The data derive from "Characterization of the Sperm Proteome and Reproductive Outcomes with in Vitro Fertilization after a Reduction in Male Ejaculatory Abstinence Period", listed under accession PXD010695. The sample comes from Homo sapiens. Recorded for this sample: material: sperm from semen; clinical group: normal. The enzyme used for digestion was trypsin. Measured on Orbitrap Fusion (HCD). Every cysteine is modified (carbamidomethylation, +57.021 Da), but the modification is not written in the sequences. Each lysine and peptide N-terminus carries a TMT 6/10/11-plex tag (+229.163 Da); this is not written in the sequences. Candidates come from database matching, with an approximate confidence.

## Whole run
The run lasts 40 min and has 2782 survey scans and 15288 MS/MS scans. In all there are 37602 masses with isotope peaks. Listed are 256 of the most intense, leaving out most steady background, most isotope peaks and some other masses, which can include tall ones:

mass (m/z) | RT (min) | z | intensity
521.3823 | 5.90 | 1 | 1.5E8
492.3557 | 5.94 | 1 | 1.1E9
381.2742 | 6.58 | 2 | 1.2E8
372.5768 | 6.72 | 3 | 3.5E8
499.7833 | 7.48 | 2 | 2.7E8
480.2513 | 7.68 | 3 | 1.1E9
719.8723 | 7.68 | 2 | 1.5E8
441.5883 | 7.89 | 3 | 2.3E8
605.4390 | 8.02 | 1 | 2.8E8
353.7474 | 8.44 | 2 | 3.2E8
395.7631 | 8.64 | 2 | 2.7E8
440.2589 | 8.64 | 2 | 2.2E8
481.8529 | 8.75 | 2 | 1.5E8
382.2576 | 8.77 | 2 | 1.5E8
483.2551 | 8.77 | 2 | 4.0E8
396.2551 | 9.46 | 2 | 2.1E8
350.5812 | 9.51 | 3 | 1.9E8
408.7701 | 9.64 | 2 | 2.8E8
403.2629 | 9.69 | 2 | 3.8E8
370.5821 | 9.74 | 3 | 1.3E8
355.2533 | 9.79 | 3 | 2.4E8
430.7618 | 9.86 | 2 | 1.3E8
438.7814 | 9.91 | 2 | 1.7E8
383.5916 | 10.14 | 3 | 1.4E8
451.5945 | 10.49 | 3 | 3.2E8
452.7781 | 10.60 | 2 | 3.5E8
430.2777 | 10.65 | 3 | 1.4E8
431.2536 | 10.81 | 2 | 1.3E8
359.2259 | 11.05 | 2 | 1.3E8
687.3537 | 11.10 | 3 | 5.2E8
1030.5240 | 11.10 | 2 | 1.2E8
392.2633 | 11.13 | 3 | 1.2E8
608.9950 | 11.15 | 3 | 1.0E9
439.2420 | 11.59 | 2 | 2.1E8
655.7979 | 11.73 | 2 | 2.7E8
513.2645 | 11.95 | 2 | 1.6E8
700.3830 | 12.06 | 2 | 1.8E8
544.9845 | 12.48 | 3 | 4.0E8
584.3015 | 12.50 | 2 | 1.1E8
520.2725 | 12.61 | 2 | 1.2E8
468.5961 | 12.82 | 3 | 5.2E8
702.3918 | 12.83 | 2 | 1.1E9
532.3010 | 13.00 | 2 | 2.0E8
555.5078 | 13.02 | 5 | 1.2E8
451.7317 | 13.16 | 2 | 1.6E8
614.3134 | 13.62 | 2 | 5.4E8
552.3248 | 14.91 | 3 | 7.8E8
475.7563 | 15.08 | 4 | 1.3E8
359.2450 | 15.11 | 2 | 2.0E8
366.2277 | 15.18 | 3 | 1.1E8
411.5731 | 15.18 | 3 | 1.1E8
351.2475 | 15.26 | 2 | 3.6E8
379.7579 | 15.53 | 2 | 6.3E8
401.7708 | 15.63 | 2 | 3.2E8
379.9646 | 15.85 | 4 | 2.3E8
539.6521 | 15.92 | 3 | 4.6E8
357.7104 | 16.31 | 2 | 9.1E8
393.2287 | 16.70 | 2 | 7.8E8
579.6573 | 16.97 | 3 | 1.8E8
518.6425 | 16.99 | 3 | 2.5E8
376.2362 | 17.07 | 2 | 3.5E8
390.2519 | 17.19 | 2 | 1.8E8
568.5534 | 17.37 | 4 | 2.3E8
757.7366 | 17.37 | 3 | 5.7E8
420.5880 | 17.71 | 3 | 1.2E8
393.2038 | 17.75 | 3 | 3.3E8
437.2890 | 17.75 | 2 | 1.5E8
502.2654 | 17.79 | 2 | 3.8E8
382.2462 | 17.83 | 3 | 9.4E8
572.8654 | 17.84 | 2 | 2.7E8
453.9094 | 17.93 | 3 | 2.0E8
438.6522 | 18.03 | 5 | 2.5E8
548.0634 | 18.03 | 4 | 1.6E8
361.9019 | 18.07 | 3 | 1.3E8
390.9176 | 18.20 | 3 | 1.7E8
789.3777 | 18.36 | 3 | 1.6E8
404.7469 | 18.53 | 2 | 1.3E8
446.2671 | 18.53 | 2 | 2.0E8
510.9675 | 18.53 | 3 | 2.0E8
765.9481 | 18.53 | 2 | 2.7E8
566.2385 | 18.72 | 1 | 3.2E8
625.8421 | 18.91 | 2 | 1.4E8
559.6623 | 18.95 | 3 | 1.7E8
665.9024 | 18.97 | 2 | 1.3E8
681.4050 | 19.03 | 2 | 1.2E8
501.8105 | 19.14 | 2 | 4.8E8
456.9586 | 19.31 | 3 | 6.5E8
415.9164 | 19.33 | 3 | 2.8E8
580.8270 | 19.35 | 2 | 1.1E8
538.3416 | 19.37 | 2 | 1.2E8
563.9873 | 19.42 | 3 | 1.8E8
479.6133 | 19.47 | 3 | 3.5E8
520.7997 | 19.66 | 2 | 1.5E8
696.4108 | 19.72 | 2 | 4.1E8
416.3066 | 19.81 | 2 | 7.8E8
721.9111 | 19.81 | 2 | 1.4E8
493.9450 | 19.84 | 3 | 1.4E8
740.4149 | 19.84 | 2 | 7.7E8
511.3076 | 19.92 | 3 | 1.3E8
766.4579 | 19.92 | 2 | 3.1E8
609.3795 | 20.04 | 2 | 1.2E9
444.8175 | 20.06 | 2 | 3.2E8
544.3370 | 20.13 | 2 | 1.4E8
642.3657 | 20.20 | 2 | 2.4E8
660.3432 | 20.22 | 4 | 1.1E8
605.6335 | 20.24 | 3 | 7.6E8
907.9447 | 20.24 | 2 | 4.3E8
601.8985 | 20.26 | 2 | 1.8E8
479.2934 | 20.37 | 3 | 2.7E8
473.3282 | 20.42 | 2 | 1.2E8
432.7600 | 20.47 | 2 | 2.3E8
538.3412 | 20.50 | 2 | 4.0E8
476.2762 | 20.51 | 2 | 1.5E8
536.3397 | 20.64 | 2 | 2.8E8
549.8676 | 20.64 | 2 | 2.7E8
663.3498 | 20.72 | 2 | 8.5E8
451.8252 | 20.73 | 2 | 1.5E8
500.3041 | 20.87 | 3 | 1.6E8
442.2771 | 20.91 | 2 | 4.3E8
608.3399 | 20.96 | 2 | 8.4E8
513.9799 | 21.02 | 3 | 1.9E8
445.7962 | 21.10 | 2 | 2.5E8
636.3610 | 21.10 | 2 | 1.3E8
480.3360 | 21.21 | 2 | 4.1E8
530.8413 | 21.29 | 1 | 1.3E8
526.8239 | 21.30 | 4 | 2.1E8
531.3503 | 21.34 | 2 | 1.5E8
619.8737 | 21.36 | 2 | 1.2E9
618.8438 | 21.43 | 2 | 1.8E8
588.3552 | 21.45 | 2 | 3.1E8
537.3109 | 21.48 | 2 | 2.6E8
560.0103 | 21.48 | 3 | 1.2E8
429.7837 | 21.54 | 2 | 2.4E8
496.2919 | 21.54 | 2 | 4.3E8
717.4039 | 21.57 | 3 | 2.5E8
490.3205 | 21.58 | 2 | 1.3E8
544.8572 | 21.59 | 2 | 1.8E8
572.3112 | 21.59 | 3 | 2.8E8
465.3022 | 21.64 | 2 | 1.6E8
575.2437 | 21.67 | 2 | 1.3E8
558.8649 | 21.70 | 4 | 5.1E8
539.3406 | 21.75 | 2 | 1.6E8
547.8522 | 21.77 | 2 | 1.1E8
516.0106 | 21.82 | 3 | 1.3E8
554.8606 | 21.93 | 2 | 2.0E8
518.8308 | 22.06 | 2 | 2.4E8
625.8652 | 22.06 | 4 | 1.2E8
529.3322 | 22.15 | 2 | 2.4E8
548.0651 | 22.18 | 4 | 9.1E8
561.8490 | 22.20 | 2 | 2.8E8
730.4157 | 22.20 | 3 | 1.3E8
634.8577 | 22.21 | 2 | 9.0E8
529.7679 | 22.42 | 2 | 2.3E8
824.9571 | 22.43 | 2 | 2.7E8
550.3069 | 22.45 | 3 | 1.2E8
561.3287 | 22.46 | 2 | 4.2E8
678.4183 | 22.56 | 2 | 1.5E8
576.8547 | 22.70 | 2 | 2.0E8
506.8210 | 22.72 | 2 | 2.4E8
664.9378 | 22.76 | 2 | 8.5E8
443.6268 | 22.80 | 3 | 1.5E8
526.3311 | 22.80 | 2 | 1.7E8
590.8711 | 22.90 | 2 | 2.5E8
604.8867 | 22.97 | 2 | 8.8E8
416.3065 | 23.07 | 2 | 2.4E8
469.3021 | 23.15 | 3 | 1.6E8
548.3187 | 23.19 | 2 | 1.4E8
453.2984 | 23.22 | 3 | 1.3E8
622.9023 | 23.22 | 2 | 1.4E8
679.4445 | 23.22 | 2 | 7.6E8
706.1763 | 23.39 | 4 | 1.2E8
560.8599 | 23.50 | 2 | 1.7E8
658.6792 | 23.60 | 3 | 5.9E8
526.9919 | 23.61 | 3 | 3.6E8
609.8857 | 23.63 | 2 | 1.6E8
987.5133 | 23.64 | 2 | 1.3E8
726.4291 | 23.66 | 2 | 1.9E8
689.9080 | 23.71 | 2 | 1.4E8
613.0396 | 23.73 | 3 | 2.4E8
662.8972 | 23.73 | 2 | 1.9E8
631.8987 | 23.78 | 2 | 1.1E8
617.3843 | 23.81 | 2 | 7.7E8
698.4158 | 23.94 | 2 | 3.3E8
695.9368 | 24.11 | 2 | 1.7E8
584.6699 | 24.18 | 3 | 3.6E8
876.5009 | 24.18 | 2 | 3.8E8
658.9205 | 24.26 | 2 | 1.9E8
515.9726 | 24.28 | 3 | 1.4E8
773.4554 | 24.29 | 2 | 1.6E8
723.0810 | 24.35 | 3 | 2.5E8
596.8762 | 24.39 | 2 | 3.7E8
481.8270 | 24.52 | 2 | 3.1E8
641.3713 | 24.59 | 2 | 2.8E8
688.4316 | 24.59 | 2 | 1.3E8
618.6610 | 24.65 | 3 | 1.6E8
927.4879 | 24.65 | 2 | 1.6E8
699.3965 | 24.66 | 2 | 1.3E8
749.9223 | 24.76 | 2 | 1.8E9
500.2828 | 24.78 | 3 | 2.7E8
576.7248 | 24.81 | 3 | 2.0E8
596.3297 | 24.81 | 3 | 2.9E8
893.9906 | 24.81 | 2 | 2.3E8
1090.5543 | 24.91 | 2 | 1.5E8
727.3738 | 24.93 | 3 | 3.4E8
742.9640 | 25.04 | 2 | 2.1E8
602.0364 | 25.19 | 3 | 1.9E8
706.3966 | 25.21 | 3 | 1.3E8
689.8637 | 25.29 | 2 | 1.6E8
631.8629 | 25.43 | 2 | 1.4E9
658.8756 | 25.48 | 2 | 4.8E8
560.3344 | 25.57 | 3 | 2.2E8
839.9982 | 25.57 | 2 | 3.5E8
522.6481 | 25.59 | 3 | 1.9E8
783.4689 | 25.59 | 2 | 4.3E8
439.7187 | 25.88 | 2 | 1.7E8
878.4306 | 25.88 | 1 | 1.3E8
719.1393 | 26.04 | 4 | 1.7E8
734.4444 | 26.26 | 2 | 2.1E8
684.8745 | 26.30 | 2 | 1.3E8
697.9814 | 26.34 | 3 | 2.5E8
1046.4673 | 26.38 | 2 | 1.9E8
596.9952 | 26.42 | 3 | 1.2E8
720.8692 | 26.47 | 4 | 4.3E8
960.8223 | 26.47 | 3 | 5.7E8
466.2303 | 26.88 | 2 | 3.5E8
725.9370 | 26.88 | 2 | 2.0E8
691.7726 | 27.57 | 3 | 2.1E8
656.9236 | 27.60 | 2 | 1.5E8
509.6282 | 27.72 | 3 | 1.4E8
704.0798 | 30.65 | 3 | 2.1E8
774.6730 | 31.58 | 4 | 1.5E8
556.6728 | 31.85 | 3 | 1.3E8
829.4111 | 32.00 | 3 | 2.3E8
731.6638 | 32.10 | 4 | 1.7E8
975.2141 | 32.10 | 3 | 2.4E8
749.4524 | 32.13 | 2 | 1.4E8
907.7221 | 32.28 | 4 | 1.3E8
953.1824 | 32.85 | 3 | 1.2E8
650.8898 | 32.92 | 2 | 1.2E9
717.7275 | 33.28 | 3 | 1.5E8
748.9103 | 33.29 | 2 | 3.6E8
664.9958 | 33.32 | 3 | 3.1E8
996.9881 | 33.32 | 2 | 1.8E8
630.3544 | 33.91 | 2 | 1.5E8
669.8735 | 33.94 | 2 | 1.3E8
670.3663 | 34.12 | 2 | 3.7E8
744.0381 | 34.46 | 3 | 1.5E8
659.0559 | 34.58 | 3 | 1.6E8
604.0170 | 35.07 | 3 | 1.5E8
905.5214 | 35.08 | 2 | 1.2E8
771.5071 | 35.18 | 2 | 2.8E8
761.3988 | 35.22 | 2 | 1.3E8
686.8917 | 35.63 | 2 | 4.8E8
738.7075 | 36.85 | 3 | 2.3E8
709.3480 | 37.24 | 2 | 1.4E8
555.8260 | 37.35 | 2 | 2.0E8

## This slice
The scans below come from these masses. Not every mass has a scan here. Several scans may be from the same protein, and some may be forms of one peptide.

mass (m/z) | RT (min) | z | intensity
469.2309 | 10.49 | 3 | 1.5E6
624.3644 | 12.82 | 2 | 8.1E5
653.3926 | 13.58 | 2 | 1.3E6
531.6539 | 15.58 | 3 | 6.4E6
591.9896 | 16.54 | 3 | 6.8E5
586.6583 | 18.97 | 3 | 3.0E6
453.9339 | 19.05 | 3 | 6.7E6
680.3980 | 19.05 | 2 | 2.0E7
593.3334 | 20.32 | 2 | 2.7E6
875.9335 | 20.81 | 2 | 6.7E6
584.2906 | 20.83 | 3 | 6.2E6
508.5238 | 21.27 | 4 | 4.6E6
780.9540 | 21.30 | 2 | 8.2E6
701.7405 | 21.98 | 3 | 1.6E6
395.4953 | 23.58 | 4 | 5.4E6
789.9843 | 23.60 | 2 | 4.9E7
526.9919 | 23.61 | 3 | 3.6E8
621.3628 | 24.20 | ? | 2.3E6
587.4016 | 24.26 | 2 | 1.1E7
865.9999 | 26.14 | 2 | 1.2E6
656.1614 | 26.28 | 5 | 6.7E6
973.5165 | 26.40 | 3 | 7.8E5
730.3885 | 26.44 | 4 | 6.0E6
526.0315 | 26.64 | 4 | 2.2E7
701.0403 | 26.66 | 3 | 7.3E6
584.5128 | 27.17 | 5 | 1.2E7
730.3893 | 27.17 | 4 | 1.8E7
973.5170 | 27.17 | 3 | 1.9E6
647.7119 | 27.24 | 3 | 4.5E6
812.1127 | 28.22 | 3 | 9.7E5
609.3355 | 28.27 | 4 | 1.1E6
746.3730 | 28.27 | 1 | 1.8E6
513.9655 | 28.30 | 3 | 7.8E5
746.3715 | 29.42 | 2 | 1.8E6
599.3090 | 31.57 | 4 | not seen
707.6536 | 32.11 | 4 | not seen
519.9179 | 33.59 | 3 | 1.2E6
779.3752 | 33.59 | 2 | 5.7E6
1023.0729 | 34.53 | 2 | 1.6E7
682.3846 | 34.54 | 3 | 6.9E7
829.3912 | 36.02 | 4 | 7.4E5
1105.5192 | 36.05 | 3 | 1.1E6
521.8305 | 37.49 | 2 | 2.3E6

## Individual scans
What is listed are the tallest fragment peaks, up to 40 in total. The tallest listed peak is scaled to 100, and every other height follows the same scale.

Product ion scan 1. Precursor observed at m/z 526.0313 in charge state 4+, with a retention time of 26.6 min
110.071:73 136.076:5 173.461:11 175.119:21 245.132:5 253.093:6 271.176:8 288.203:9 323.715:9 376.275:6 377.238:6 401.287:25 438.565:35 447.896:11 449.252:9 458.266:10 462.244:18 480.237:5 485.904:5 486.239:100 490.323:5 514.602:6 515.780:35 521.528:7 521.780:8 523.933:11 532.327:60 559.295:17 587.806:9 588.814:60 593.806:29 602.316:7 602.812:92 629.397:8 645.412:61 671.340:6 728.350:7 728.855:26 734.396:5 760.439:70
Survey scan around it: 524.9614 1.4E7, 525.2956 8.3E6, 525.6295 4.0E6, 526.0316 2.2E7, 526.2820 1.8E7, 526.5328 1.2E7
Peak annotations:
175.119	y1 +R
288.203	y2 +L
401.287	y3 +L
532.327	y4 +M
645.412	y5 +L
760.439	y6 +D
449.252	y7^2 +H
728.350	y13^2
485.904	y13^3
377.238	b1 +F
490.323	b2 +L
323.715	b3^2 +R
458.266	b6^2 +PGD
515.780	b7^2 +D
559.295	b8^2 +S
602.812	b9^2 +S
671.340	b10^2 +H
447.896	b10^3
728.855	b11^2 +D
486.239	b11^3
523.933	b12^3 +L
271.176	y2-NH3
629.397	b3-NH3
521.528	precursor-H2O^4
521.780	precursor-NH3^4
245.132	int. LM
253.093	int. HD
110.071	immonium H
Peptide candidates:
1) FLRPGDDSSHDLMLLR [very high, 99%]

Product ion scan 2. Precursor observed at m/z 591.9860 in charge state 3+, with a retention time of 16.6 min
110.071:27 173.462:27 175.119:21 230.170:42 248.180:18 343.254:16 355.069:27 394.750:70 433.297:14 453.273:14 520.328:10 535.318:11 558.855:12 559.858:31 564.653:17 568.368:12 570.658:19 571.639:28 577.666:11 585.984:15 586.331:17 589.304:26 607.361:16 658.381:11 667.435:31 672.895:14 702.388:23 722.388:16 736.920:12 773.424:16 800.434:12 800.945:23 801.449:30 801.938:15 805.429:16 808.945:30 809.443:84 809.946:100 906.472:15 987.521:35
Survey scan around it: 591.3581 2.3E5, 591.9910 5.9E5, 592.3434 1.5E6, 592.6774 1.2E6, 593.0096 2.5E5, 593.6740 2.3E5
Peak annotations:
433.297	y2 +GK
520.328	y3 +S
607.361	y4 +S
722.388	y5 +D
343.254	b1 +I
568.368	b3 +PQ
667.435	b4 +V
453.273	b6^2 +HT
805.429	y6-CH4SO
906.472	y7-CH4SO
570.658	precursor-CH4SO^3
585.984	precursor-H2O^3
110.071	immonium H
230.170	tag ion
Peptide candidates:
1) IPQVHTM[Oxidation]DSSGK [high, 90%]

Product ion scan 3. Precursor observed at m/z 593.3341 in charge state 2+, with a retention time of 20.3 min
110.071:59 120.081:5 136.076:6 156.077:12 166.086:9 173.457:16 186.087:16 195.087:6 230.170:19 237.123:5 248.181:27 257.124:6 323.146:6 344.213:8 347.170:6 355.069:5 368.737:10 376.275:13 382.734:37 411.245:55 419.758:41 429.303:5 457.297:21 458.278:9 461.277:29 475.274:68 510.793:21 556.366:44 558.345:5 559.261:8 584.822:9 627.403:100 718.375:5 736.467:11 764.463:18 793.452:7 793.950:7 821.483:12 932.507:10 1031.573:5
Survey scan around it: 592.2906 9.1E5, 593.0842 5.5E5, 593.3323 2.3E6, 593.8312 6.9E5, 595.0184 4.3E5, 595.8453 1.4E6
Peak annotations:
166.086	y1 +F
237.123	y2 +A
559.261	y5 +HGQ
344.213	b1 +N
457.297	b2 +L
556.366	b3 +V
627.403	b4 +A
764.463	b5 +H
382.734	b5^2
821.483	b6 +G
411.245	b6^2
475.274	b7^2 +Q
510.793	b8^2 +A
347.170	y3-H2O
932.507	b7-NH3
429.303	a2
736.467	a5
584.822	precursor-NH3^2
186.087	int. GQ
195.087	int. HG
257.124	int. GQA
323.146	int. HGQ
110.071	immonium H
120.081	immonium F
230.170	tag ion
Peptide candidates:
1) NLVAHGQAF [very high, 99%]

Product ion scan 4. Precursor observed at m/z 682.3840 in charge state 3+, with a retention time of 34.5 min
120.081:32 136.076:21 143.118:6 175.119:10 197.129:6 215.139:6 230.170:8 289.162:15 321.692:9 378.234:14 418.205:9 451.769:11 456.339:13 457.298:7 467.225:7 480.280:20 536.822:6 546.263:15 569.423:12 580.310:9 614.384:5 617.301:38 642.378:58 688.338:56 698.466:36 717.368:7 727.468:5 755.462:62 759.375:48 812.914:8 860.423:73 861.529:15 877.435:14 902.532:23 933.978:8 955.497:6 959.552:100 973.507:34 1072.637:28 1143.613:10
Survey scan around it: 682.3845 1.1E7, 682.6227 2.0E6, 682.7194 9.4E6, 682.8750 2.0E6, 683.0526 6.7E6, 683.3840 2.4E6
Peak annotations:
175.119	y1 +R
289.162	y3 +GG
418.205	y4 +E
546.263	y5 +Q
617.301	y6 +A
688.338	y7 +A
759.375	y8 +A
860.423	y9 +T
973.507	y10 +L
1143.613	y12 +GI
457.298	b2 +VQ
642.378	b4 +GQ
755.462	b5 +L
902.532	b6 +F
959.552	b7 +G
1072.637	b8 +I
955.497	y10-H2O
614.384	a4
727.468	a5
197.129	int. LT-H2O
215.139	int. LT
120.081	immonium F
230.170	tag ion
Peptide candidates:
1) VQGQLFGILTAAAQEGGR [very high, 99%]

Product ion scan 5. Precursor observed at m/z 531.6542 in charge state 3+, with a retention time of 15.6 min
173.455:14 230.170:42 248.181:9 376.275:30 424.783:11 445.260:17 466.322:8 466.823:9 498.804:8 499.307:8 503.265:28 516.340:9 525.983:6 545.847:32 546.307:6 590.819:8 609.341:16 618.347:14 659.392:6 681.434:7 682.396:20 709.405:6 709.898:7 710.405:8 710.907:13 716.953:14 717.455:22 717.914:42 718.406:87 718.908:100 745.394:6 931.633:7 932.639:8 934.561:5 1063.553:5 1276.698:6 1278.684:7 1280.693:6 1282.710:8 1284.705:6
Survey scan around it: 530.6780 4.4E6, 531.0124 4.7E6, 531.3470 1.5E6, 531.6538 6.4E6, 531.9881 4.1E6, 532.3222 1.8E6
Peak annotations:
376.275	y1 +K
424.783	y3^2 +KD
545.847	y5^2 +LE
503.265	b3 +GTD
745.394	b5 +LE
609.341	b7^2 +KD
230.170	tag ion
Peptide candidates:
1) GTDLEKDK [high, 85%]

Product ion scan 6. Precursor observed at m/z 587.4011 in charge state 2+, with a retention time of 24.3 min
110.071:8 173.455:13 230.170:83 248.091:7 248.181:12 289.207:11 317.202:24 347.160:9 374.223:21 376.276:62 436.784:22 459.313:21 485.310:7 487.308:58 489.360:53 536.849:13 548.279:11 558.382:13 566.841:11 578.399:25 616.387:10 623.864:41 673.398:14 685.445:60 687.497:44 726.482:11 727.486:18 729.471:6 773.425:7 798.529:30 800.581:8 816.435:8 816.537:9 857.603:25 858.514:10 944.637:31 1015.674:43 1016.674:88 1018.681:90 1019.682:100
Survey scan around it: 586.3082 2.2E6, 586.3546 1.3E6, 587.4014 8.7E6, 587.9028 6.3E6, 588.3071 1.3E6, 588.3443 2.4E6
Peak annotations:
376.276	y1 +K
489.360	y2 +L
687.497	y4 +VV
800.581	y5 +L
857.603	y6 +G
317.202	b1 +S
374.223	b2 +G
487.308	b3 +L
685.445	b5 +VV
798.529	b6 +L
289.207	a1
459.313	a3
578.399	precursor-H2O^2
230.170	tag ion
Peptide candidates:
1) SGLVVLK [high, 95%]

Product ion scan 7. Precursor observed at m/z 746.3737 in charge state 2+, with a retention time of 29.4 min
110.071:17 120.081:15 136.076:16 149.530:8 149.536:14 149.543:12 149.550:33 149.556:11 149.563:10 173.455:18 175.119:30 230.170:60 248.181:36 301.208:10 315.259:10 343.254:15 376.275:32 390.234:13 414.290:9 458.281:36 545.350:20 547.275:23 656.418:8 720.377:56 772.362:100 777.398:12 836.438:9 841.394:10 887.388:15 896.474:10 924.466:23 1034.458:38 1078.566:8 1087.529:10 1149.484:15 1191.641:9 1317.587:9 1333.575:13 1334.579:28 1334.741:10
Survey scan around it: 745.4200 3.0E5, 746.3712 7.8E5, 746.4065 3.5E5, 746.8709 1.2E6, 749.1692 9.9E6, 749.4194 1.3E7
Peak annotations:
175.119	y1 +R
772.362	y6
887.388	y7 +N[Deamidated]
1034.458	y8 +F
1149.484	y9 +D
343.254	b1 +L
458.281	b2 +D
720.377	b4 +FN[Deamidated]
777.398	b5 +G
924.466	b6 +F
1087.529	b7 +Y
315.259	a1
896.474	a6
120.081	immonium F
136.076	immonium Y
230.170	tag ion
Peptide candidates:
1) LDFN[Deamidated]GFYTER [very high, 99%]

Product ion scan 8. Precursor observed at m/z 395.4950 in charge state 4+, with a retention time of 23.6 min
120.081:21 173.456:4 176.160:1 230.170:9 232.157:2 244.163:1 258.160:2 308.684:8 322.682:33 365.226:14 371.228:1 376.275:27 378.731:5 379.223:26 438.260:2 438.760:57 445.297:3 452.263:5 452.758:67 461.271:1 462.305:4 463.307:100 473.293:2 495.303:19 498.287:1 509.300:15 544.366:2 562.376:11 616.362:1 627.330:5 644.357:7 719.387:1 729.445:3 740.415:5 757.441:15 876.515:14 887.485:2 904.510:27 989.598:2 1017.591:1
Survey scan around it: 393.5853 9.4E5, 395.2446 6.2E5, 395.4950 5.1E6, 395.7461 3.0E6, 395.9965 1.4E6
Peak annotations:
376.275	y1 +K
463.307	y2 +S
232.157	y2^2
562.376	y3 +V
258.160	b2^2 +RE
644.357	b3 +E
322.682	b3^2
757.441	b4 +L
379.223	b4^2
904.510	b5 +F
452.758	b5^2
1017.591	b6 +I
509.300	b6^2
445.297	y2-H2O
544.366	y3-H2O
498.287	b2-NH3
627.330	b3-NH3
740.415	b4-NH3
887.485	b5-NH3
616.362	a3
729.445	a4
876.515	a5
989.598	a6
120.081	immonium F
230.170	tag ion
Peptide candidates:
1) REELFIVSK [very high, 99%]

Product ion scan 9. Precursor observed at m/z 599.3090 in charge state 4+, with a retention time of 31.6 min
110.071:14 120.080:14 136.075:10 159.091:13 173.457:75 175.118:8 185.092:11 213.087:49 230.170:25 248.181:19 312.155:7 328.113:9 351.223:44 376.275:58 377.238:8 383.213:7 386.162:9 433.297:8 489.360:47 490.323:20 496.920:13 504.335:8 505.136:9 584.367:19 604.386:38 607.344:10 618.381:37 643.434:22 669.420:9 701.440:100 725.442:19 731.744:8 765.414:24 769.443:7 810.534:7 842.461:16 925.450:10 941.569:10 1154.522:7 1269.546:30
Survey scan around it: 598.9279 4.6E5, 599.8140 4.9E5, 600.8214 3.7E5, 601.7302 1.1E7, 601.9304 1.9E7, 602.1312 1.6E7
Peak annotations:
376.275	y1 +K
489.360	y2 +L
604.386	y3 +D
701.440	y4 +P
351.223	y4^2
377.238	b1 +F
490.323	b2 +L
618.381	b3 +Q
765.414	b4 +M[Oxidation]
925.450	b5 +C
1154.522	b7 +ND
1269.546	b8 +D
185.092	int. DP-CO
213.087	int. DP
312.155	int. PDV
328.113	int. DDP
505.136	int. CNDD
120.080	immonium F
230.170	tag ion
Peptide candidates:
1) FLQM[Oxidation]CNDDPDVLPDLK [very high, 99%]

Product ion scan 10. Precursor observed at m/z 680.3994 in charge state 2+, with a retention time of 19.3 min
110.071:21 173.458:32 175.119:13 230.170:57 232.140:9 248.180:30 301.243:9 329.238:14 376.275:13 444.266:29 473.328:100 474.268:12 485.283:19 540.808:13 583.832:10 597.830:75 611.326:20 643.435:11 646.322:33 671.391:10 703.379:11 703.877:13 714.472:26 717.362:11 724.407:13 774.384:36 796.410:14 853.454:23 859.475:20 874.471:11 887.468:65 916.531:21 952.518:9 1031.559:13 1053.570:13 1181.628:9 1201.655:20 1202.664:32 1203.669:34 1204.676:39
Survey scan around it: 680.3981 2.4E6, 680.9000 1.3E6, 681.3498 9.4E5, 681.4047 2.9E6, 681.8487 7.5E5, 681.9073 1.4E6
Peak annotations:
376.275	y1 +K
473.328	y2 +P
643.435	y4 +GI
714.472	y5 +A
916.531	y7 +SD
1031.559	y8 +D
329.238	b1 +V
444.266	b2 +D
646.322	b4 +SD
717.362	b5 +A
774.384	b6 +G
887.468	b7 +I
301.243	a1
859.475	a7
671.391	precursor-H2O^2
230.170	tag ion
Peptide candidates:
1) VDSDAGIPK [very high, 99%]

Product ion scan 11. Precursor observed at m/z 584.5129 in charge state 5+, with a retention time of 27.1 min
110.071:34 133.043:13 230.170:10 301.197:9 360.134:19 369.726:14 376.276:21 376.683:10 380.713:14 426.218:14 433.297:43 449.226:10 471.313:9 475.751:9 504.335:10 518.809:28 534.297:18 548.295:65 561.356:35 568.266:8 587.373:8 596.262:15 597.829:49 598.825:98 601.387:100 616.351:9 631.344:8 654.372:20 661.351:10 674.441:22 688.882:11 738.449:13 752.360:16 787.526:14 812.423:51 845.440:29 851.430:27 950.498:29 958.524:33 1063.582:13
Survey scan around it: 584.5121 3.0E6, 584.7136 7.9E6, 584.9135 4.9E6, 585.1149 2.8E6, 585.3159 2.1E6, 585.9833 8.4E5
Peak annotations:
376.276	y1 +K
504.335	y2 +Q
601.387	y3 +P
301.197	y3^2
738.449	y4 +H
369.726	y4^2
518.809	y7^2 +AQV
598.825	y8^2 +C
471.313	b2 +LQ
631.344	b3 +C
845.440	b5 +VD
958.524	b6 +L
548.295	b7^2 +H
597.829	b8^2 +V
654.372	b9^2 +I
812.423	b12^2 +SND
688.882	b10-H2O^2
360.134	int. CAQ
110.071	immonium H
133.043	immonium C(cam)
230.170	tag ion
Peptide candidates:
1) LQCVDLHVISNDVCAQVHPQK [very high, 99%]

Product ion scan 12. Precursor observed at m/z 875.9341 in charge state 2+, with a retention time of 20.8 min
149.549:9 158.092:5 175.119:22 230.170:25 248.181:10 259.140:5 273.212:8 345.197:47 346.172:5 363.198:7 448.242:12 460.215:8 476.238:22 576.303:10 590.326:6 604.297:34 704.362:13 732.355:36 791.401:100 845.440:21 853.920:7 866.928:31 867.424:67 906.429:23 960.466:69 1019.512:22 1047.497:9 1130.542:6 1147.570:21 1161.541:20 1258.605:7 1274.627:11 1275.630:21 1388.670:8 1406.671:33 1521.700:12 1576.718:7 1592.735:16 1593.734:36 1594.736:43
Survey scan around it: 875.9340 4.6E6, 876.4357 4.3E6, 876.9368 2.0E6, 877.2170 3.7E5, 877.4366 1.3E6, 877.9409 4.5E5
Peak annotations:
175.119	y1 +R
363.198	y3 +ST
590.326	y5 +LN
704.362	y6 +N
791.401	y7 +S
906.429	y8 +D
1019.512	y9 +L
1147.570	y10 +Q
1275.630	y11 +Q
1406.671	y12 +M
345.197	b1 +D
476.238	b2 +M
604.297	b3 +Q
732.355	b4 +Q
845.440	b5 +L
960.466	b6 +D
1047.497	b7 +S
1161.541	b8 +N
1274.627	b9 +L
1388.670	b10 +N
158.092	y1-NH3
259.140	y2-NH3
346.172	y3-NH3
460.215	y4-NH3
1130.542	y10-NH3
1258.605	y11-NH3
448.242	a2
576.303	a3
866.928	precursor-H2O^2
867.424	precursor-NH3^2
230.170	tag ion
Peptide candidates:
1) DMQQLDSNLNSTR [very high, 99%]

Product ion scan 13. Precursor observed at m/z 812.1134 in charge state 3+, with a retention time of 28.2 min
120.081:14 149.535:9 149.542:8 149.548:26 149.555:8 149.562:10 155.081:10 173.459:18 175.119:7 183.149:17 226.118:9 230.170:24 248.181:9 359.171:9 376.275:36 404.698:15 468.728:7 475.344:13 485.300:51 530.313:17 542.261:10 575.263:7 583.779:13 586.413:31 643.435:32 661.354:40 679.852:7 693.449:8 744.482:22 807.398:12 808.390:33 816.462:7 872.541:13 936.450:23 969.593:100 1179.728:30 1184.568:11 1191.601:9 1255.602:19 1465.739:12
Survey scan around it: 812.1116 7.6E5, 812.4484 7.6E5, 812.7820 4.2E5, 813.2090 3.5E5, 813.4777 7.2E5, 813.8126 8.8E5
Peak annotations:
376.275	y1 +K
586.413	y3 +PI
643.435	y4 +G
744.482	y5 +T
872.541	y7 +GA
969.593	y8 +P
485.300	y8^2
1179.728	y10 +PI
530.313	b4
661.354	b5 +M
808.390	b6 +M[Oxidation]
936.450	b7 +Q
1184.568	b9 +FT
1255.602	b10 +A
1465.739	b12 +PI
1191.601	b10-CH4SO
155.081	int. PG
226.118	int. PGA
120.081	immonium F
230.170	tag ion
Peptide candidates:
1) TAGAMM[Oxidation]QFTAPIPGATGPIK [very high, 99%]

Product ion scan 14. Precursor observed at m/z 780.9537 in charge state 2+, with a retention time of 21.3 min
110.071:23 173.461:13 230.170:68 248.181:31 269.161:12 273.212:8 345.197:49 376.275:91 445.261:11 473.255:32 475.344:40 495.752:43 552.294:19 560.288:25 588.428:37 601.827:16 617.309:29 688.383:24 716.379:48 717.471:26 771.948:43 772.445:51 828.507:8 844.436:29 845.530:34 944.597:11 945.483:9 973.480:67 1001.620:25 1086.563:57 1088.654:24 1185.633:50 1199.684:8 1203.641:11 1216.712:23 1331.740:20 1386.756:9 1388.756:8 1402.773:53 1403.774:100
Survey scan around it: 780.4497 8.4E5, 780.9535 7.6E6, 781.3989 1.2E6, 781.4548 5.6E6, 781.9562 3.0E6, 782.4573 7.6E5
Peak annotations:
376.275	y1 +K
475.344	y2 +V
588.428	y3 +L
717.471	y4 +E
845.530	y5 +Q
944.597	y6 +V
1001.620	y7 +G
1088.654	y8 +S
1216.712	y9 +Q
345.197	b1 +D
473.255	b2 +Q
560.288	b3 +S
617.309	b4 +G
716.379	b5 +V
844.436	b6 +Q
973.480	b7 +E
1086.563	b8 +L
1185.633	b9 +V
828.507	y5-NH3
1199.684	y9-NH3
445.261	a2
688.383	a5
945.483	a7
771.948	precursor-H2O^2
772.445	precursor-NH3^2
230.170	tag ion
Peptide candidates:
1) DQSGVQELVK [very high, 99%]

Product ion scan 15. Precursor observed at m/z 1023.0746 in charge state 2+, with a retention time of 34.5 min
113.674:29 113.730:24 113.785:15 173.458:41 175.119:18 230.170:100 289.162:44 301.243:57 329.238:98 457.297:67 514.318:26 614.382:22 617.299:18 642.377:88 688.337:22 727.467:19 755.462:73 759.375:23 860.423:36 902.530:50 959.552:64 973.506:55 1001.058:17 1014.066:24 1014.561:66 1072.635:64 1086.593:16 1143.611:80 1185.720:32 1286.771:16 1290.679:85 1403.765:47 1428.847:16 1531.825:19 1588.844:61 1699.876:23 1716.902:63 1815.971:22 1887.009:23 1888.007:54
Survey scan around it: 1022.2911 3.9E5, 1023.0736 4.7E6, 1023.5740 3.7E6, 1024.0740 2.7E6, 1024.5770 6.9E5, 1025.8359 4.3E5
Same neutral mass as scan 4, at another charge and at about the same time. Recurring here: scan 4's y1, y3, y6, y7, y8, y9, y10 and y12.
Peak annotations:
175.119	y1 +R
289.162	y3 +GG
617.299	y6 +AQE
688.337	y7 +A
759.375	y8 +A
860.423	y9 +T
973.506	y10 +L
1086.593	y11 +I
1143.611	y12 +G
1290.679	y13 +F
1403.765	y14 +L
1531.825	y15 +Q
1588.844	y16 +G
1716.902	y17 +Q
329.238	b1 +V
457.297	b2 +Q
514.318	b3 +G
642.377	b4 +Q
755.462	b5 +L
902.530	b6 +F
959.552	b7 +G
1072.635	b8 +I
1185.720	b9 +L
1286.771	b10 +T
1428.847	b12 +AA
1699.876	y17-NH3
301.243	a1
614.382	a4
727.467	a5
1014.066	precursor-H2O^2
1014.561	precursor-NH3^2
230.170	tag ion
Peptide candidates:
1) VQGQLFGILTAAAQEGGR [very high, 99%]

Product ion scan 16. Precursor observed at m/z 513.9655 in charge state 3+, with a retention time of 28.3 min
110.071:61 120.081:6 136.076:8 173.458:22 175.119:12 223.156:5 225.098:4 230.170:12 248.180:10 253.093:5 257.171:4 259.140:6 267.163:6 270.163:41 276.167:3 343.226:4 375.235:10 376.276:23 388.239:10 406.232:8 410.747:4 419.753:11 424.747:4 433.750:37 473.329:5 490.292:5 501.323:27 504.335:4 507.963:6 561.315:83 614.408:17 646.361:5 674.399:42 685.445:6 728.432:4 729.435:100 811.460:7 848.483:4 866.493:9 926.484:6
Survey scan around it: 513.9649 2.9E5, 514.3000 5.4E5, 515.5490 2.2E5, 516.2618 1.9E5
Peak annotations:
175.119	y1 +R
276.167	y2 +T
375.235	y3 +V
561.315	y4 +W
674.399	y5 +I
811.460	y6 +H
406.232	y6^2
926.484	y7 +D
388.239	b2 +SA
501.323	b3 +L
614.408	b4 +L
729.435	b5 +D
866.493	b6 +H
433.750	b6^2
490.292	b7^2 +I
259.140	y2-NH3
848.483	b6-H2O
424.747	b6-H2O^2
473.329	a3
507.963	precursor-H2O^3
225.098	int. DH-CO
253.093	int. DH
110.071	immonium H
230.170	tag ion
Peptide candidates:
1) SALLDHIWVTR [very high, 99%]

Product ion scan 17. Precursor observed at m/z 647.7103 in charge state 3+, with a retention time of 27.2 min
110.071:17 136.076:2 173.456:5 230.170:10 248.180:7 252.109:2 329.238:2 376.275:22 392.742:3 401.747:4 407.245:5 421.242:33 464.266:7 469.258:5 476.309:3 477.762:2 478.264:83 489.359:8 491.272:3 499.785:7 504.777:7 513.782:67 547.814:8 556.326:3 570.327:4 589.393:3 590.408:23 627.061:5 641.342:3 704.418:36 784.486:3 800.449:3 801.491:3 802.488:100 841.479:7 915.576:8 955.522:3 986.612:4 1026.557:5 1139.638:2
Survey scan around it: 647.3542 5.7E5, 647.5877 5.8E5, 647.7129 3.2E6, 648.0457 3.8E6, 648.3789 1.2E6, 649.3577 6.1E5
Peak annotations:
376.275	y1 +K
489.359	y2 +L
590.408	y3 +T
802.488	y5 +PD
401.747	y5^2
915.576	y6 +L
986.612	y7 +A
329.238	b1 +V
476.309	b2 +F
589.393	b3 +L
704.418	b4 +D
841.479	b5 +H
421.242	b5^2
955.522	b6 +N
478.264	b6^2
1026.557	b7 +A
513.782	b7^2
1139.638	b8 +L
570.327	b8^2
392.742	y5-H2O^2
469.258	b6-H2O^2
504.777	b7-H2O^2
252.109	int. HN
110.071	immonium H
230.170	tag ion
Peptide candidates:
1) VFLDHNALPDTLK [very high, 99%]

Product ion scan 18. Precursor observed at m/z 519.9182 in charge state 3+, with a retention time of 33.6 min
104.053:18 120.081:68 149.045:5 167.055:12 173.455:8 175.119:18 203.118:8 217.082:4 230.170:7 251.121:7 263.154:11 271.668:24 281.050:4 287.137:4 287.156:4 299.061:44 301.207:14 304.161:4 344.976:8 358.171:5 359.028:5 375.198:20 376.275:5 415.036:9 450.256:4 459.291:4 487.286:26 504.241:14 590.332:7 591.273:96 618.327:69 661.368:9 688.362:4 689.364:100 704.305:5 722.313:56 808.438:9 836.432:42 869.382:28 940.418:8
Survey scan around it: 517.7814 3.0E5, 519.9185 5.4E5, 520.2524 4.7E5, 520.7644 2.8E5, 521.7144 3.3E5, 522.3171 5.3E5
Peak annotations:
175.119	y1 +R
304.161	y2 +E
375.198	y3 +A
504.241	y4 +E
591.273	y5 +S
722.313	y6 +M
869.382	y7 +F
940.418	y8 +A
301.207	b1 +A
487.286	b2 +W
618.327	b3 +M
689.364	b4 +A
836.432	b5 +F
287.137	y2-NH3
358.171	y3-NH3
704.305	y6-H2O
459.291	a2
590.332	a3
661.368	a4
808.438	a5
217.082	int. SE
104.053	immonium M
120.081	immonium F
230.170	tag ion
Peptide candidates:
1) AWMAFMSEAER [very high, 99%]

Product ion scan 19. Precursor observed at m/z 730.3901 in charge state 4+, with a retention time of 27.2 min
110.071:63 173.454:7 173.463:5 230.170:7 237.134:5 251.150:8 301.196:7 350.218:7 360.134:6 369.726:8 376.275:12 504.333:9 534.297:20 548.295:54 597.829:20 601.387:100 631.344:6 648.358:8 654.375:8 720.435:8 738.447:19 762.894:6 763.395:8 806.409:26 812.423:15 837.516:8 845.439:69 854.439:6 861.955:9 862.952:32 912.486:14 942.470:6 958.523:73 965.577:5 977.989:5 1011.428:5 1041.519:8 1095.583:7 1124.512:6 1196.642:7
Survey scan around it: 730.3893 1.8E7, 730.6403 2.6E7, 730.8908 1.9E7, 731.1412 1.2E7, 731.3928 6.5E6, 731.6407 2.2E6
The same neutral mass as scan 11, in a different charge state and at about the same time. The peaks in common include that scan's b9^2, b12^2, y1, y2, y3, y3^2, y4 and y4^2.
Peak annotations:
376.275	y1 +K
504.333	y2 +Q
601.387	y3 +P
301.196	y3^2
738.447	y4 +H
369.726	y4^2
837.516	y5 +V
965.577	y6 +Q
1196.642	y8 +CA
648.358	y9^2 +V
762.894	y11^2 +ND
806.409	y12^2 +S
862.952	y13^2 +I
912.486	y14^2 +V
631.344	b3 +LQC
845.439	b5 +VD
958.523	b6 +L
1095.583	b7 +H
548.295	b7^2
597.829	b8^2 +V
654.375	b9^2 +I
812.423	b12^2 +SND
861.955	b13^2 +V
1041.519	b16^2 +CAQ
720.435	y4-H2O
854.439	y13-NH3^2
237.134	int. HV
251.150	int. LH
350.218	int. LHV
360.134	int. CAQ
110.071	immonium H
230.170	tag ion
763.395	y11^2 iso1
Peptide candidates:
1) LQCVDLHVISNDVCAQVHPQK [very high, 99%]

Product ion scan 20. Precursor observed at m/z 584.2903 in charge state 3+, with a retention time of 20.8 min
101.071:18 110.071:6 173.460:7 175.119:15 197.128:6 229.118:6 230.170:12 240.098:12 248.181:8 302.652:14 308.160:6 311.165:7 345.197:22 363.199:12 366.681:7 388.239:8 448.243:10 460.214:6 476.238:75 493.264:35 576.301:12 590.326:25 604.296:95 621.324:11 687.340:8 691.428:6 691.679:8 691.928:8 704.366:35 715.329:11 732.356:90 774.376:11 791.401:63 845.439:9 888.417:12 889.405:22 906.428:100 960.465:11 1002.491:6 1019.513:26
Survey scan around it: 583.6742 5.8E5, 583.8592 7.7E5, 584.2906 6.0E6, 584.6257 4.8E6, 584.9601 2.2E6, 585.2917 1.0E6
Same neutral mass as scan 12, at another charge and at about the same time. Shared peaks include scan 12's b6, y1, y3, y5, y6, y7, y8 and y9.
Peak annotations:
175.119	y1 +R
363.199	y3 +ST
590.326	y5 +LN
704.366	y6 +N
791.401	y7 +S
906.428	y8 +D
1019.513	y9 +L
345.197	b1 +D
476.238	b2 +M
604.296	b3 +Q
732.356	b4 +Q
845.439	b5 +L
960.465	b6 +D
460.214	y4-NH3
687.340	y6-NH3
774.376	y7-NH3
888.417	y8-H2O
889.405	y8-NH3
1002.491	y9-NH3
715.329	b4-NH3
448.243	a2
576.301	a3
229.118	int. LD
101.071	immonium Q
230.170	tag ion
Peptide candidates:
1) DMQQLDSNLNSTR [very high, 99%]

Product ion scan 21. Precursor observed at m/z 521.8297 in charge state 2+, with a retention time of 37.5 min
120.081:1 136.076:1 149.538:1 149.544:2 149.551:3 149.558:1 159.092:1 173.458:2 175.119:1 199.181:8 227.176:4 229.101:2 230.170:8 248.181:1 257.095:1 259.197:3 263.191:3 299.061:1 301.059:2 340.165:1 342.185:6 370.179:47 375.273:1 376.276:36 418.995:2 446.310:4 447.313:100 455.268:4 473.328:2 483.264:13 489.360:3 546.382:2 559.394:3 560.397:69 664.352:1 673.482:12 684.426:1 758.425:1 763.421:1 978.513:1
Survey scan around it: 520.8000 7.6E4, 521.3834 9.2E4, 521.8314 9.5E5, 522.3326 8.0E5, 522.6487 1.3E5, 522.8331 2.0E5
Peak annotations: none made
Peptide candidates: none found

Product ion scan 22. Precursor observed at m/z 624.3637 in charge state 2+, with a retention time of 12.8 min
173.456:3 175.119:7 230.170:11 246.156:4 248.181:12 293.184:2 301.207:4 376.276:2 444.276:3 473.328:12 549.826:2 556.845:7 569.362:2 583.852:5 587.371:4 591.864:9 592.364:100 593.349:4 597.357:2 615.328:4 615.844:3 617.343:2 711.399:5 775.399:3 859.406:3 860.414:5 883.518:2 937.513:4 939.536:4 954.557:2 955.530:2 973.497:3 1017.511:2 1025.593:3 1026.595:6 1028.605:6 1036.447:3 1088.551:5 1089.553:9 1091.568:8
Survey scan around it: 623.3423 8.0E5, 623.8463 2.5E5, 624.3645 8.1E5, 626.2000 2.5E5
Peak annotations:
376.276	y1 +K
473.328	y2 +P
587.371	y3 +N
301.207	b1 +A
775.399	b5
569.362	y3-H2O
883.518	y6-CH4SO
597.357	b4-CH4SO
711.399	b5-CH4SO
592.364	precursor-CH4SO^2
615.844	precursor-NH3^2
230.170	tag ion
Peptide candidates:
1) AM[Oxidation]NVNPK [high, 90%]

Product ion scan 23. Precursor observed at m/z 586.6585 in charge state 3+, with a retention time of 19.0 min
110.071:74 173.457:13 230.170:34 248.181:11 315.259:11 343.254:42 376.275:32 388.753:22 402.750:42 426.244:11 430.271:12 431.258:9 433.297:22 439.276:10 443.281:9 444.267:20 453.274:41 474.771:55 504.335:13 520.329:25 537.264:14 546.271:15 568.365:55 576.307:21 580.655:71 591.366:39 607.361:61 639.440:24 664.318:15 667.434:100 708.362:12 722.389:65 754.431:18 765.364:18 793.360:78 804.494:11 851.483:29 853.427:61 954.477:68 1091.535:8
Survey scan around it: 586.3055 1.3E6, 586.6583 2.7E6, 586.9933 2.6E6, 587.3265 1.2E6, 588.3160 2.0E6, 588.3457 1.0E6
Against scan 2, the neutral mass is about 15.98 Da lighter. The peaks in common include scan 2's b1, b3, b4, b6^2, y2, y3, y4 and y5.
Peak annotations:
376.275	y1 +K
433.297	y2 +G
520.329	y3 +S
607.361	y4 +S
722.389	y5 +D
853.427	y6 +M
954.477	y7 +T
1091.535	y8 +H
546.271	y8^2
708.362	y11^2 +PQV
343.254	b1 +I
568.365	b3 +PQ
667.434	b4 +V
804.494	b5 +H
402.750	b5^2
453.274	b6^2 +T
576.307	b8^2 +MD
537.264	y8-H2O^2
444.267	b6-H2O^2
315.259	a1
639.440	a4
580.655	precursor-H2O^3
110.071	immonium H
230.170	tag ion
Peptide candidates:
1) IPQVHTMDSSGK [very high, 99%]

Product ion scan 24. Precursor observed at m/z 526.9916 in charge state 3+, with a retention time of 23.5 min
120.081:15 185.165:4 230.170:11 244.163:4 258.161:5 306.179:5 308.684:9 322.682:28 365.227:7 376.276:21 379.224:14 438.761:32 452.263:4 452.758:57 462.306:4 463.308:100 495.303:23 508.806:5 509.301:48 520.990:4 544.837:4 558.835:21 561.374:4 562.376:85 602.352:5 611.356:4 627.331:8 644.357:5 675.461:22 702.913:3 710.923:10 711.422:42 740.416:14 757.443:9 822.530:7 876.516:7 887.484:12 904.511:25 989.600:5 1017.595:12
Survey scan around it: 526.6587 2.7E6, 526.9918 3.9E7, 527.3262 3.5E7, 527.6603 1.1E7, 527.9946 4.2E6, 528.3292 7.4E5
Same neutral mass as scan 8, in a different charge state and at about the same time. The peaks in common include scan 8's b4^2, b5, b5^2, b6, b6^2, y1, y2 and y3.
Peak annotations:
376.276	y1 +K
463.308	y2 +S
562.376	y3 +V
675.461	y4 +I
822.530	y5 +F
258.161	b2^2 +RE
644.357	b3 +E
322.682	b3^2
757.443	b4 +L
379.224	b4^2
904.511	b5 +F
452.758	b5^2
1017.595	b6 +I
509.301	b6^2
558.835	b7^2 +V
602.352	b8^2 +S
627.331	b3-NH3
740.416	b4-NH3
887.484	b5-NH3
876.516	a5
989.600	a6
520.990	precursor-H2O^3
120.081	immonium F
230.170	tag ion
Peptide candidates:
1) REELFIVSK [very high, 99%]

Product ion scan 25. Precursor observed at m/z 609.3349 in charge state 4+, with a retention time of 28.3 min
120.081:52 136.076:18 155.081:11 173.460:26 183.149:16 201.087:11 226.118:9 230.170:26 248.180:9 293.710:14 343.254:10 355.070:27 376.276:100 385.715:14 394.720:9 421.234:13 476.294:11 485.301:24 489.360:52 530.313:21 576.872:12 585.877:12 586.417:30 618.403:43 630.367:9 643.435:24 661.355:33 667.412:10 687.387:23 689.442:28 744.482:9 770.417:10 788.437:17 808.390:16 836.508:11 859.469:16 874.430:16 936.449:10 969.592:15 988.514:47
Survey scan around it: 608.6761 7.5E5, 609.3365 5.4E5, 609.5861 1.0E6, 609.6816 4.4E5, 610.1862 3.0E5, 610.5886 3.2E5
The same neutral mass as scan 13, in a different charge state and at about the same time. Shared peaks include scan 13's b6, b7, y1, y3, y4, y5, y8 and y8^2.
Peak annotations:
376.276	y1 +K
489.360	y2 +I
586.417	y3 +P
293.710	y3^2
643.435	y4 +G
744.482	y5 +T
969.592	y8 +PGA
485.301	y8^2
530.313	b4
661.355	b5 +M
808.390	b6 +M[Oxidation]
936.449	b7 +Q
476.294	y8-H2O^2
667.412	y12-H2O^2
155.081	int. PG
226.118	int. PGA
120.081	immonium F
230.170	tag ion
Peptide candidates:
1) TAGAMM[Oxidation]QFTAPIPGATGPIK [high, 95%]
Likely co-fragmented peptide: GLGTETAEFAELK/3 at m/z 608.68, with y3 618.403, b5 687.387, y4 689.442, b6 788.437, y5 836.508, b7 859.469, b8 988.514

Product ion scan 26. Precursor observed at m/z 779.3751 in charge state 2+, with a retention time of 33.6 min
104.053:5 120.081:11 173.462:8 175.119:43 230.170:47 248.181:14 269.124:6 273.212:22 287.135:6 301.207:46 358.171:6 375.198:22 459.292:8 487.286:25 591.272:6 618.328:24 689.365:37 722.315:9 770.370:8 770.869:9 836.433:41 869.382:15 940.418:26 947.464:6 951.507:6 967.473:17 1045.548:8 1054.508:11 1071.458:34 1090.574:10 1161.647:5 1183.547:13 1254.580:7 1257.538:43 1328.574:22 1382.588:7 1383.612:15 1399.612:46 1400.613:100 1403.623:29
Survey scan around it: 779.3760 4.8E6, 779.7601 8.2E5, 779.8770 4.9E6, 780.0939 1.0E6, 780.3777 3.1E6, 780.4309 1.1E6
Same neutral mass as scan 18, at another charge and at about the same time. The peaks in common include scan 18's b4, b5, y1, y3, y5, y6, y7 and y8.
Peak annotations:
175.119	y1 +R
375.198	y3 +AE
591.272	y5 +SE
722.315	y6 +M
869.382	y7 +F
940.418	y8 +A
1071.458	y9 +M
1257.538	y10 +W
301.207	b1 +A
487.286	b2 +W
618.328	b3 +M
689.365	b4 +A
836.433	b5 +F
967.473	b6 +M
1054.508	b7 +S
1183.547	b8 +E
1254.580	b9 +A
287.135	y2-NH3
358.171	y3-NH3
273.212	a1
459.292	a2
770.370	precursor-H2O^2
104.053	immonium M
120.081	immonium F
230.170	tag ion
770.869	precursor-H2O^2 iso1
Peptide candidates:
1) AWMAFMSEAER [very high, 99%]

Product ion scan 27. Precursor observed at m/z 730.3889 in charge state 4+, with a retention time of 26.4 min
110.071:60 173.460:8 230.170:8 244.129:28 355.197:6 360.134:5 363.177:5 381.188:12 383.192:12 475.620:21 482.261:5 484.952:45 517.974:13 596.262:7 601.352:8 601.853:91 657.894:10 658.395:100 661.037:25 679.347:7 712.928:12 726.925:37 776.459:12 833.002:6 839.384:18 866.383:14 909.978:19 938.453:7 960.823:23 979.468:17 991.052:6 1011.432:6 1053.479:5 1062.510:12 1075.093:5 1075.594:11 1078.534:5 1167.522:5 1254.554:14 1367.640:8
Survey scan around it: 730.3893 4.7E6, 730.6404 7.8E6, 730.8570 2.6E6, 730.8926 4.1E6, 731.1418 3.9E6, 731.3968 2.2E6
Peak annotations:
244.129	y2 +PQ
381.188	y3 +H
679.347	y6 +AQV
839.384	y7 +C
938.453	y8 +V
1053.479	y9 +D
1167.522	y10 +N
1254.554	y11 +S
1367.640	y12 +I
601.853	b6^2
658.395	b7^2 +L
726.925	b8^2 +H
484.952	b8^3
776.459	b9^2 +V
517.974	b9^3
833.002	b10^2 +I
991.052	b13^2 +SND
661.037	b13^3
363.177	y3-H2O
360.134	int. CAQ
110.071	immonium H
230.170	tag ion
Peptide candidates:
1) KLQCVDLHVISNDVCAQVHPQ [very high, 99%]

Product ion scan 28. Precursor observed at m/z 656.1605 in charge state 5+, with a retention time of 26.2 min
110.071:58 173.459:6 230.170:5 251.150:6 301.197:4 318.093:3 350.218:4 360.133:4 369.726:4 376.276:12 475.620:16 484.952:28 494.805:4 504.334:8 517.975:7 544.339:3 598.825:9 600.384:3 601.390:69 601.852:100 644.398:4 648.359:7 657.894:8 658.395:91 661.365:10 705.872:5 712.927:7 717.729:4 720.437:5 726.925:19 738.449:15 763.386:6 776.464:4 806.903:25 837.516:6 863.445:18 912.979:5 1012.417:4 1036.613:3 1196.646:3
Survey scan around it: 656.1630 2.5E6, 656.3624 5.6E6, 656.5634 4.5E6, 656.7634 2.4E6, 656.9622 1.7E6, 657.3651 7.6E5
Compared with scan 19, the neutral mass is about 358.23 Da heavier. Recurring here: scan 19's y2, y3, y3^2, y4, y4^2, y5, y8 and y9^2.
Peak annotations:
376.276	y1 +K
504.334	y2 +Q
601.390	y3 +P
301.197	y3^2
738.449	y4 +H
369.726	y4^2
837.516	y5 +V
1036.613	y7 +AQ
1196.646	y8 +C
598.825	y8^2
648.359	y9^2 +V
705.872	y10^2 +D
763.386	y11^2 +N[Deamidated]
806.903	y12^2 +S
863.445	y13^2 +I
912.979	y14^2 +V
494.805	b4^2
544.339	b5^2 +V
601.852	b6^2 +D
658.395	b7^2 +L
726.925	b8^2 +H
484.952	b8^3
776.464	b9^2 +V
517.975	b9^3
661.365	b13^3
720.437	y4-H2O
251.150	int. LH
318.093	int. SN[Deamidated]D
350.218	int. LHV
360.133	int. CAQ
110.071	immonium H
230.170	tag ion
Peptide candidates:
1) KLQCVDLHVISN[Deamidated]DVCAQVHPQK [very high, 98%]

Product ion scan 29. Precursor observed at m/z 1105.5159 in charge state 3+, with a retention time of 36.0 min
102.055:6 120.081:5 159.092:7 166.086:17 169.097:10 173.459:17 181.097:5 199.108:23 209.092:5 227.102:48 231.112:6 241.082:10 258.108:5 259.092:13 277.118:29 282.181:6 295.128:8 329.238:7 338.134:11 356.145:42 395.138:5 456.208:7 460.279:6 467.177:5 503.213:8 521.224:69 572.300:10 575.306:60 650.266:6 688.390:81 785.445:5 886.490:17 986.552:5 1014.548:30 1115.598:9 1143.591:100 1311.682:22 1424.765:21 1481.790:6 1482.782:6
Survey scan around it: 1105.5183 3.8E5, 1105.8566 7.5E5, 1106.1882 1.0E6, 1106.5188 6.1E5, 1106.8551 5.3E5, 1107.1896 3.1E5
Peak annotations:
166.086	y1 +F
295.128	y2 +E
521.224	y4 +PE
650.266	y5 +E
329.238	b1 +V
460.279	b2 +M
575.306	b3 +D
688.390	b4 +L
785.445	b5 +P
886.490	b6 +T
1014.548	b7 +Q
1143.591	b8 +E
1311.682	b10 +PA
1424.765	b11 +L
1481.790	b12 +G
277.118	y2-H2O
503.213	y4-H2O
986.552	a7
1115.598	a8
169.097	int. PA
181.097	int. PT-H2O
199.108	int. PT
209.092	int. EP-H2O
227.102	int. EP
241.082	int. EE-H2O
258.108	int. QE
259.092	int. EE
282.181	int. PAL
338.134	int. EPE-H2O
356.145	int. EPE
395.138	int. CYA
456.208	int. PTQE
102.055	immonium E
120.081	immonium F
159.092	immonium W
1482.782	b12 iso1
Peptide candidates:
1) VMDLPTQEPALGTTCYASGWGSIEPEEF [very high, 99%]

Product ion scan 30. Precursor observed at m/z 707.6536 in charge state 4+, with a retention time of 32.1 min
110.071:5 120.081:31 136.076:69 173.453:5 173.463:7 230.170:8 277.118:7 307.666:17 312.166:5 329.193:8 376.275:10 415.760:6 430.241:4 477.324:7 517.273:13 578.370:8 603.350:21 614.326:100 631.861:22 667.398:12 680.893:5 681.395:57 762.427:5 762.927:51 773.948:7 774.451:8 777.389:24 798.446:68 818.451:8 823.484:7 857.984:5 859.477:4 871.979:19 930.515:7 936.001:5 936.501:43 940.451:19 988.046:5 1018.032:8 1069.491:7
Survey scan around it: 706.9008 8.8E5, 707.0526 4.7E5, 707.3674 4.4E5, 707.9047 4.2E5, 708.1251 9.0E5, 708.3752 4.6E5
Peak annotations:
376.275	y1 +K
477.324	y2 +T
578.370	y3 +T
773.948	b9^2
823.484	b10^2 +V
988.046	b13^2 +SQN
857.984	b11-H2O^2
120.081	immonium F
230.170	tag ion
774.451	b9^2 iso1
Peptide candidates:
1) VLFEKEVNEVSQNFQTTK [high, 90%]

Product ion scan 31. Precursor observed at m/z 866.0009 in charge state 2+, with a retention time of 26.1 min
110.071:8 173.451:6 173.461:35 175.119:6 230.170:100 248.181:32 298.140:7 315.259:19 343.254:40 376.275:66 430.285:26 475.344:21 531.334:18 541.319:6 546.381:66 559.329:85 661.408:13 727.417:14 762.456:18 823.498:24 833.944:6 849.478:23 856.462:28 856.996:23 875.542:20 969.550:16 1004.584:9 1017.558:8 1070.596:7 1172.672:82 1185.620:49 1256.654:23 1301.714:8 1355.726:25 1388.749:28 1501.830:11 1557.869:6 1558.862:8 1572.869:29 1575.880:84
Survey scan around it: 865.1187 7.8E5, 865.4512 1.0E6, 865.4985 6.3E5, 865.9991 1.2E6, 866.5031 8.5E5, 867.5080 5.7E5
Peak annotations:
376.275	y1 +K
475.344	y2 +V
546.381	y3 +A
661.408	y4 +D
762.456	y5 +T
875.542	y6 +L
1004.584	y7 +E
1172.672	y9 +PA
1301.714	y10 +E
1388.749	y11 +S
343.254	b1 +L
430.285	b2 +S
559.329	b3 +E
727.417	b5 +PA
856.462	b6 +E
969.550	b7 +L
1070.596	b8 +T
1185.620	b9 +D
1256.654	b10 +A
1355.726	b11 +V
541.319	b3-H2O
315.259	a1
531.334	a3
856.996	precursor-H2O^2
298.140	int. EPA
230.170	tag ion
Peptide candidates:
1) LSEPAELTDAVK [very high, 99%]

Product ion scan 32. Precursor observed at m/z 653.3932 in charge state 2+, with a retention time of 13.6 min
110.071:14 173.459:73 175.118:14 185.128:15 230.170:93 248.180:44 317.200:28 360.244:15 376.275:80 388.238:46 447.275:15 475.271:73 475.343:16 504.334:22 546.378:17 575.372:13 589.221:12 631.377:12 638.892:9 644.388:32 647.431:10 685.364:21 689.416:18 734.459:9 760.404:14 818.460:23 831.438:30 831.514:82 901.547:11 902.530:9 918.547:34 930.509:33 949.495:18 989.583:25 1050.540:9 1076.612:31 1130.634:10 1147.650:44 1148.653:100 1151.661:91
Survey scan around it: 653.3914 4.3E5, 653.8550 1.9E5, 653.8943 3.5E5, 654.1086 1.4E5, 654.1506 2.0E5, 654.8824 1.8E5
Peak annotations:
376.275	y1 +K
475.343	y2 +V
546.378	y3 +A
647.431	y4 +T
734.459	y5 +S
831.514	y6 +P
918.547	y7 +S
989.583	y8 +A
317.200	b1 +S
388.238	b2 +A
475.271	b3 +S
760.404	b6 +PST
831.438	b7 +A
930.509	b8 +V
360.244	a2
447.275	a3
644.388	precursor-H2O^2
230.170	tag ion
Peptide candidates:
1) SASPSTAVK [very high, 99%]

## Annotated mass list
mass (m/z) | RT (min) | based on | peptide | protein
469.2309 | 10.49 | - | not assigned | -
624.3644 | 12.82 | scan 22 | AM[Oxidation]NVNPK | SPATA18
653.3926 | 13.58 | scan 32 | SASPSTAVK | SPATA18
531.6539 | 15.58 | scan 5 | GTDLEKDK | TSBP1
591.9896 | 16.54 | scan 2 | IPQVHTM[Oxidation]DSSGK | TSBP1
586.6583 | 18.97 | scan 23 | IPQVHTMDSSGK | TSBP1
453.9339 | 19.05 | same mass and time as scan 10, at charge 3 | VDSDAGIPK | TSBP1
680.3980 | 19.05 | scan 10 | VDSDAGIPK | TSBP1
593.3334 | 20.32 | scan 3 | NLVAHGQAF | ARMC6
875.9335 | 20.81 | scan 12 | DMQQLDSNLNSTR | SPATA18
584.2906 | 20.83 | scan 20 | DMQQLDSNLNSTR | SPATA18
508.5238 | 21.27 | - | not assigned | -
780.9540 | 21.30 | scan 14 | DQSGVQELVK | ARMC6
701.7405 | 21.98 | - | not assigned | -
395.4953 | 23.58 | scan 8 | REELFIVSK | AKR1B1
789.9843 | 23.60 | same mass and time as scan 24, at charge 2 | REELFIVSK | AKR1B1
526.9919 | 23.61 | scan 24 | REELFIVSK | AKR1B1
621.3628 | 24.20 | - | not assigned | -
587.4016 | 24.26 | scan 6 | SGLVVLK | TSBP1
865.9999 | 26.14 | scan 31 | LSEPAELTDAVK | KLK3
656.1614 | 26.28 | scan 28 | KLQCVDLHVISN[Deamidated]DVCAQVHPQK | KLK3
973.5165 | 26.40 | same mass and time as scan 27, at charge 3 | KLQCVDLHVISNDVCAQVHPQ | KLK3
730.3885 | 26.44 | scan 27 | KLQCVDLHVISNDVCAQVHPQ | KLK3
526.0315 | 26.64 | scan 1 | FLRPGDDSSHDLMLLR | KLK3
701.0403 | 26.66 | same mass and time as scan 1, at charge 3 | FLRPGDDSSHDLMLLR | KLK3
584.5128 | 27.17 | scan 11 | LQCVDLHVISNDVCAQVHPQK | KLK3
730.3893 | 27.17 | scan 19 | LQCVDLHVISNDVCAQVHPQK | KLK3
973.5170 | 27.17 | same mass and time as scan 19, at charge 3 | LQCVDLHVISNDVCAQVHPQK | KLK3
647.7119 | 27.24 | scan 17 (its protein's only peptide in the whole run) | VFLDHNALPDTLK | ITGB2 (rests on one peptide)
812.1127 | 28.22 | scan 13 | TAGAMM[Oxidation]QFTAPIPGATGPIK | TSBP1
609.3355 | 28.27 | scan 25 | TAGAMM[Oxidation]QFTAPIPGATGPIK | TSBP1
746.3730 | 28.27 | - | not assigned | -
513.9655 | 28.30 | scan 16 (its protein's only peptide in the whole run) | SALLDHIWVTR | PPFIBP2 (rests on one peptide)
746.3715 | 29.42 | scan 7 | LDFN[Deamidated]GFYTER | TUBGCP2
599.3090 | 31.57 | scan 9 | FLQM[Oxidation]CNDDPDVLPDLK | OGDH
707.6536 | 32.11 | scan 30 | VLFEKEVNEVSQNFQTTK | NIBAN1
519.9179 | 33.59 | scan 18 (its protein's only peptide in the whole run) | AWMAFMSEAER | PACSIN2 (rests on one peptide)
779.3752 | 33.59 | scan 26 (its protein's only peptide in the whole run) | AWMAFMSEAER | PACSIN2 (rests on one peptide)
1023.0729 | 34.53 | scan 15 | VQGQLFGILTAAAQEGGR | SPATA18
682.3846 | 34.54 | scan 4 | VQGQLFGILTAAAQEGGR | SPATA18
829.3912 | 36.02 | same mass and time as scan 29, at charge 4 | VMDLPTQEPALGTTCYASGWGSIEPEEF | KLK3
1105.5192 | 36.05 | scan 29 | VMDLPTQEPALGTTCYASGWGSIEPEEF | KLK3
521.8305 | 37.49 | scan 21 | not assigned | -

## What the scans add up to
- Scans 1, 11, 19, 27, 28, 29 and 31: 6 peptides of Prostate-specific antigen (KLK3, P07288). These scans cover residues 110-165 and 170-191 of its 261 residues.
- Scans 2, 5, 6, 10, 13, 23 and 25: 5 peptides of Testis-expressed basic protein 1 (TSBP1, Q5SRN2). These scans cover residues 132-151, 195-206, 280-287, 294-302 and 356-362 of its 563 residues.
- Scans 3 and 14: 2 peptides of Armadillo repeat-containing protein 6 (ARMC6, Q6NXE6). These scans cover residues 336-345 and 440-448 of its 501 residues.
- Scans 4, 12, 15, 20, 22 and 32: 4 peptides of Mitochondria-eating protein (SPATA18, Q8TC71). These scans cover residues 50-67, 120-132, 274-282 and 398-404 of its 538 residues.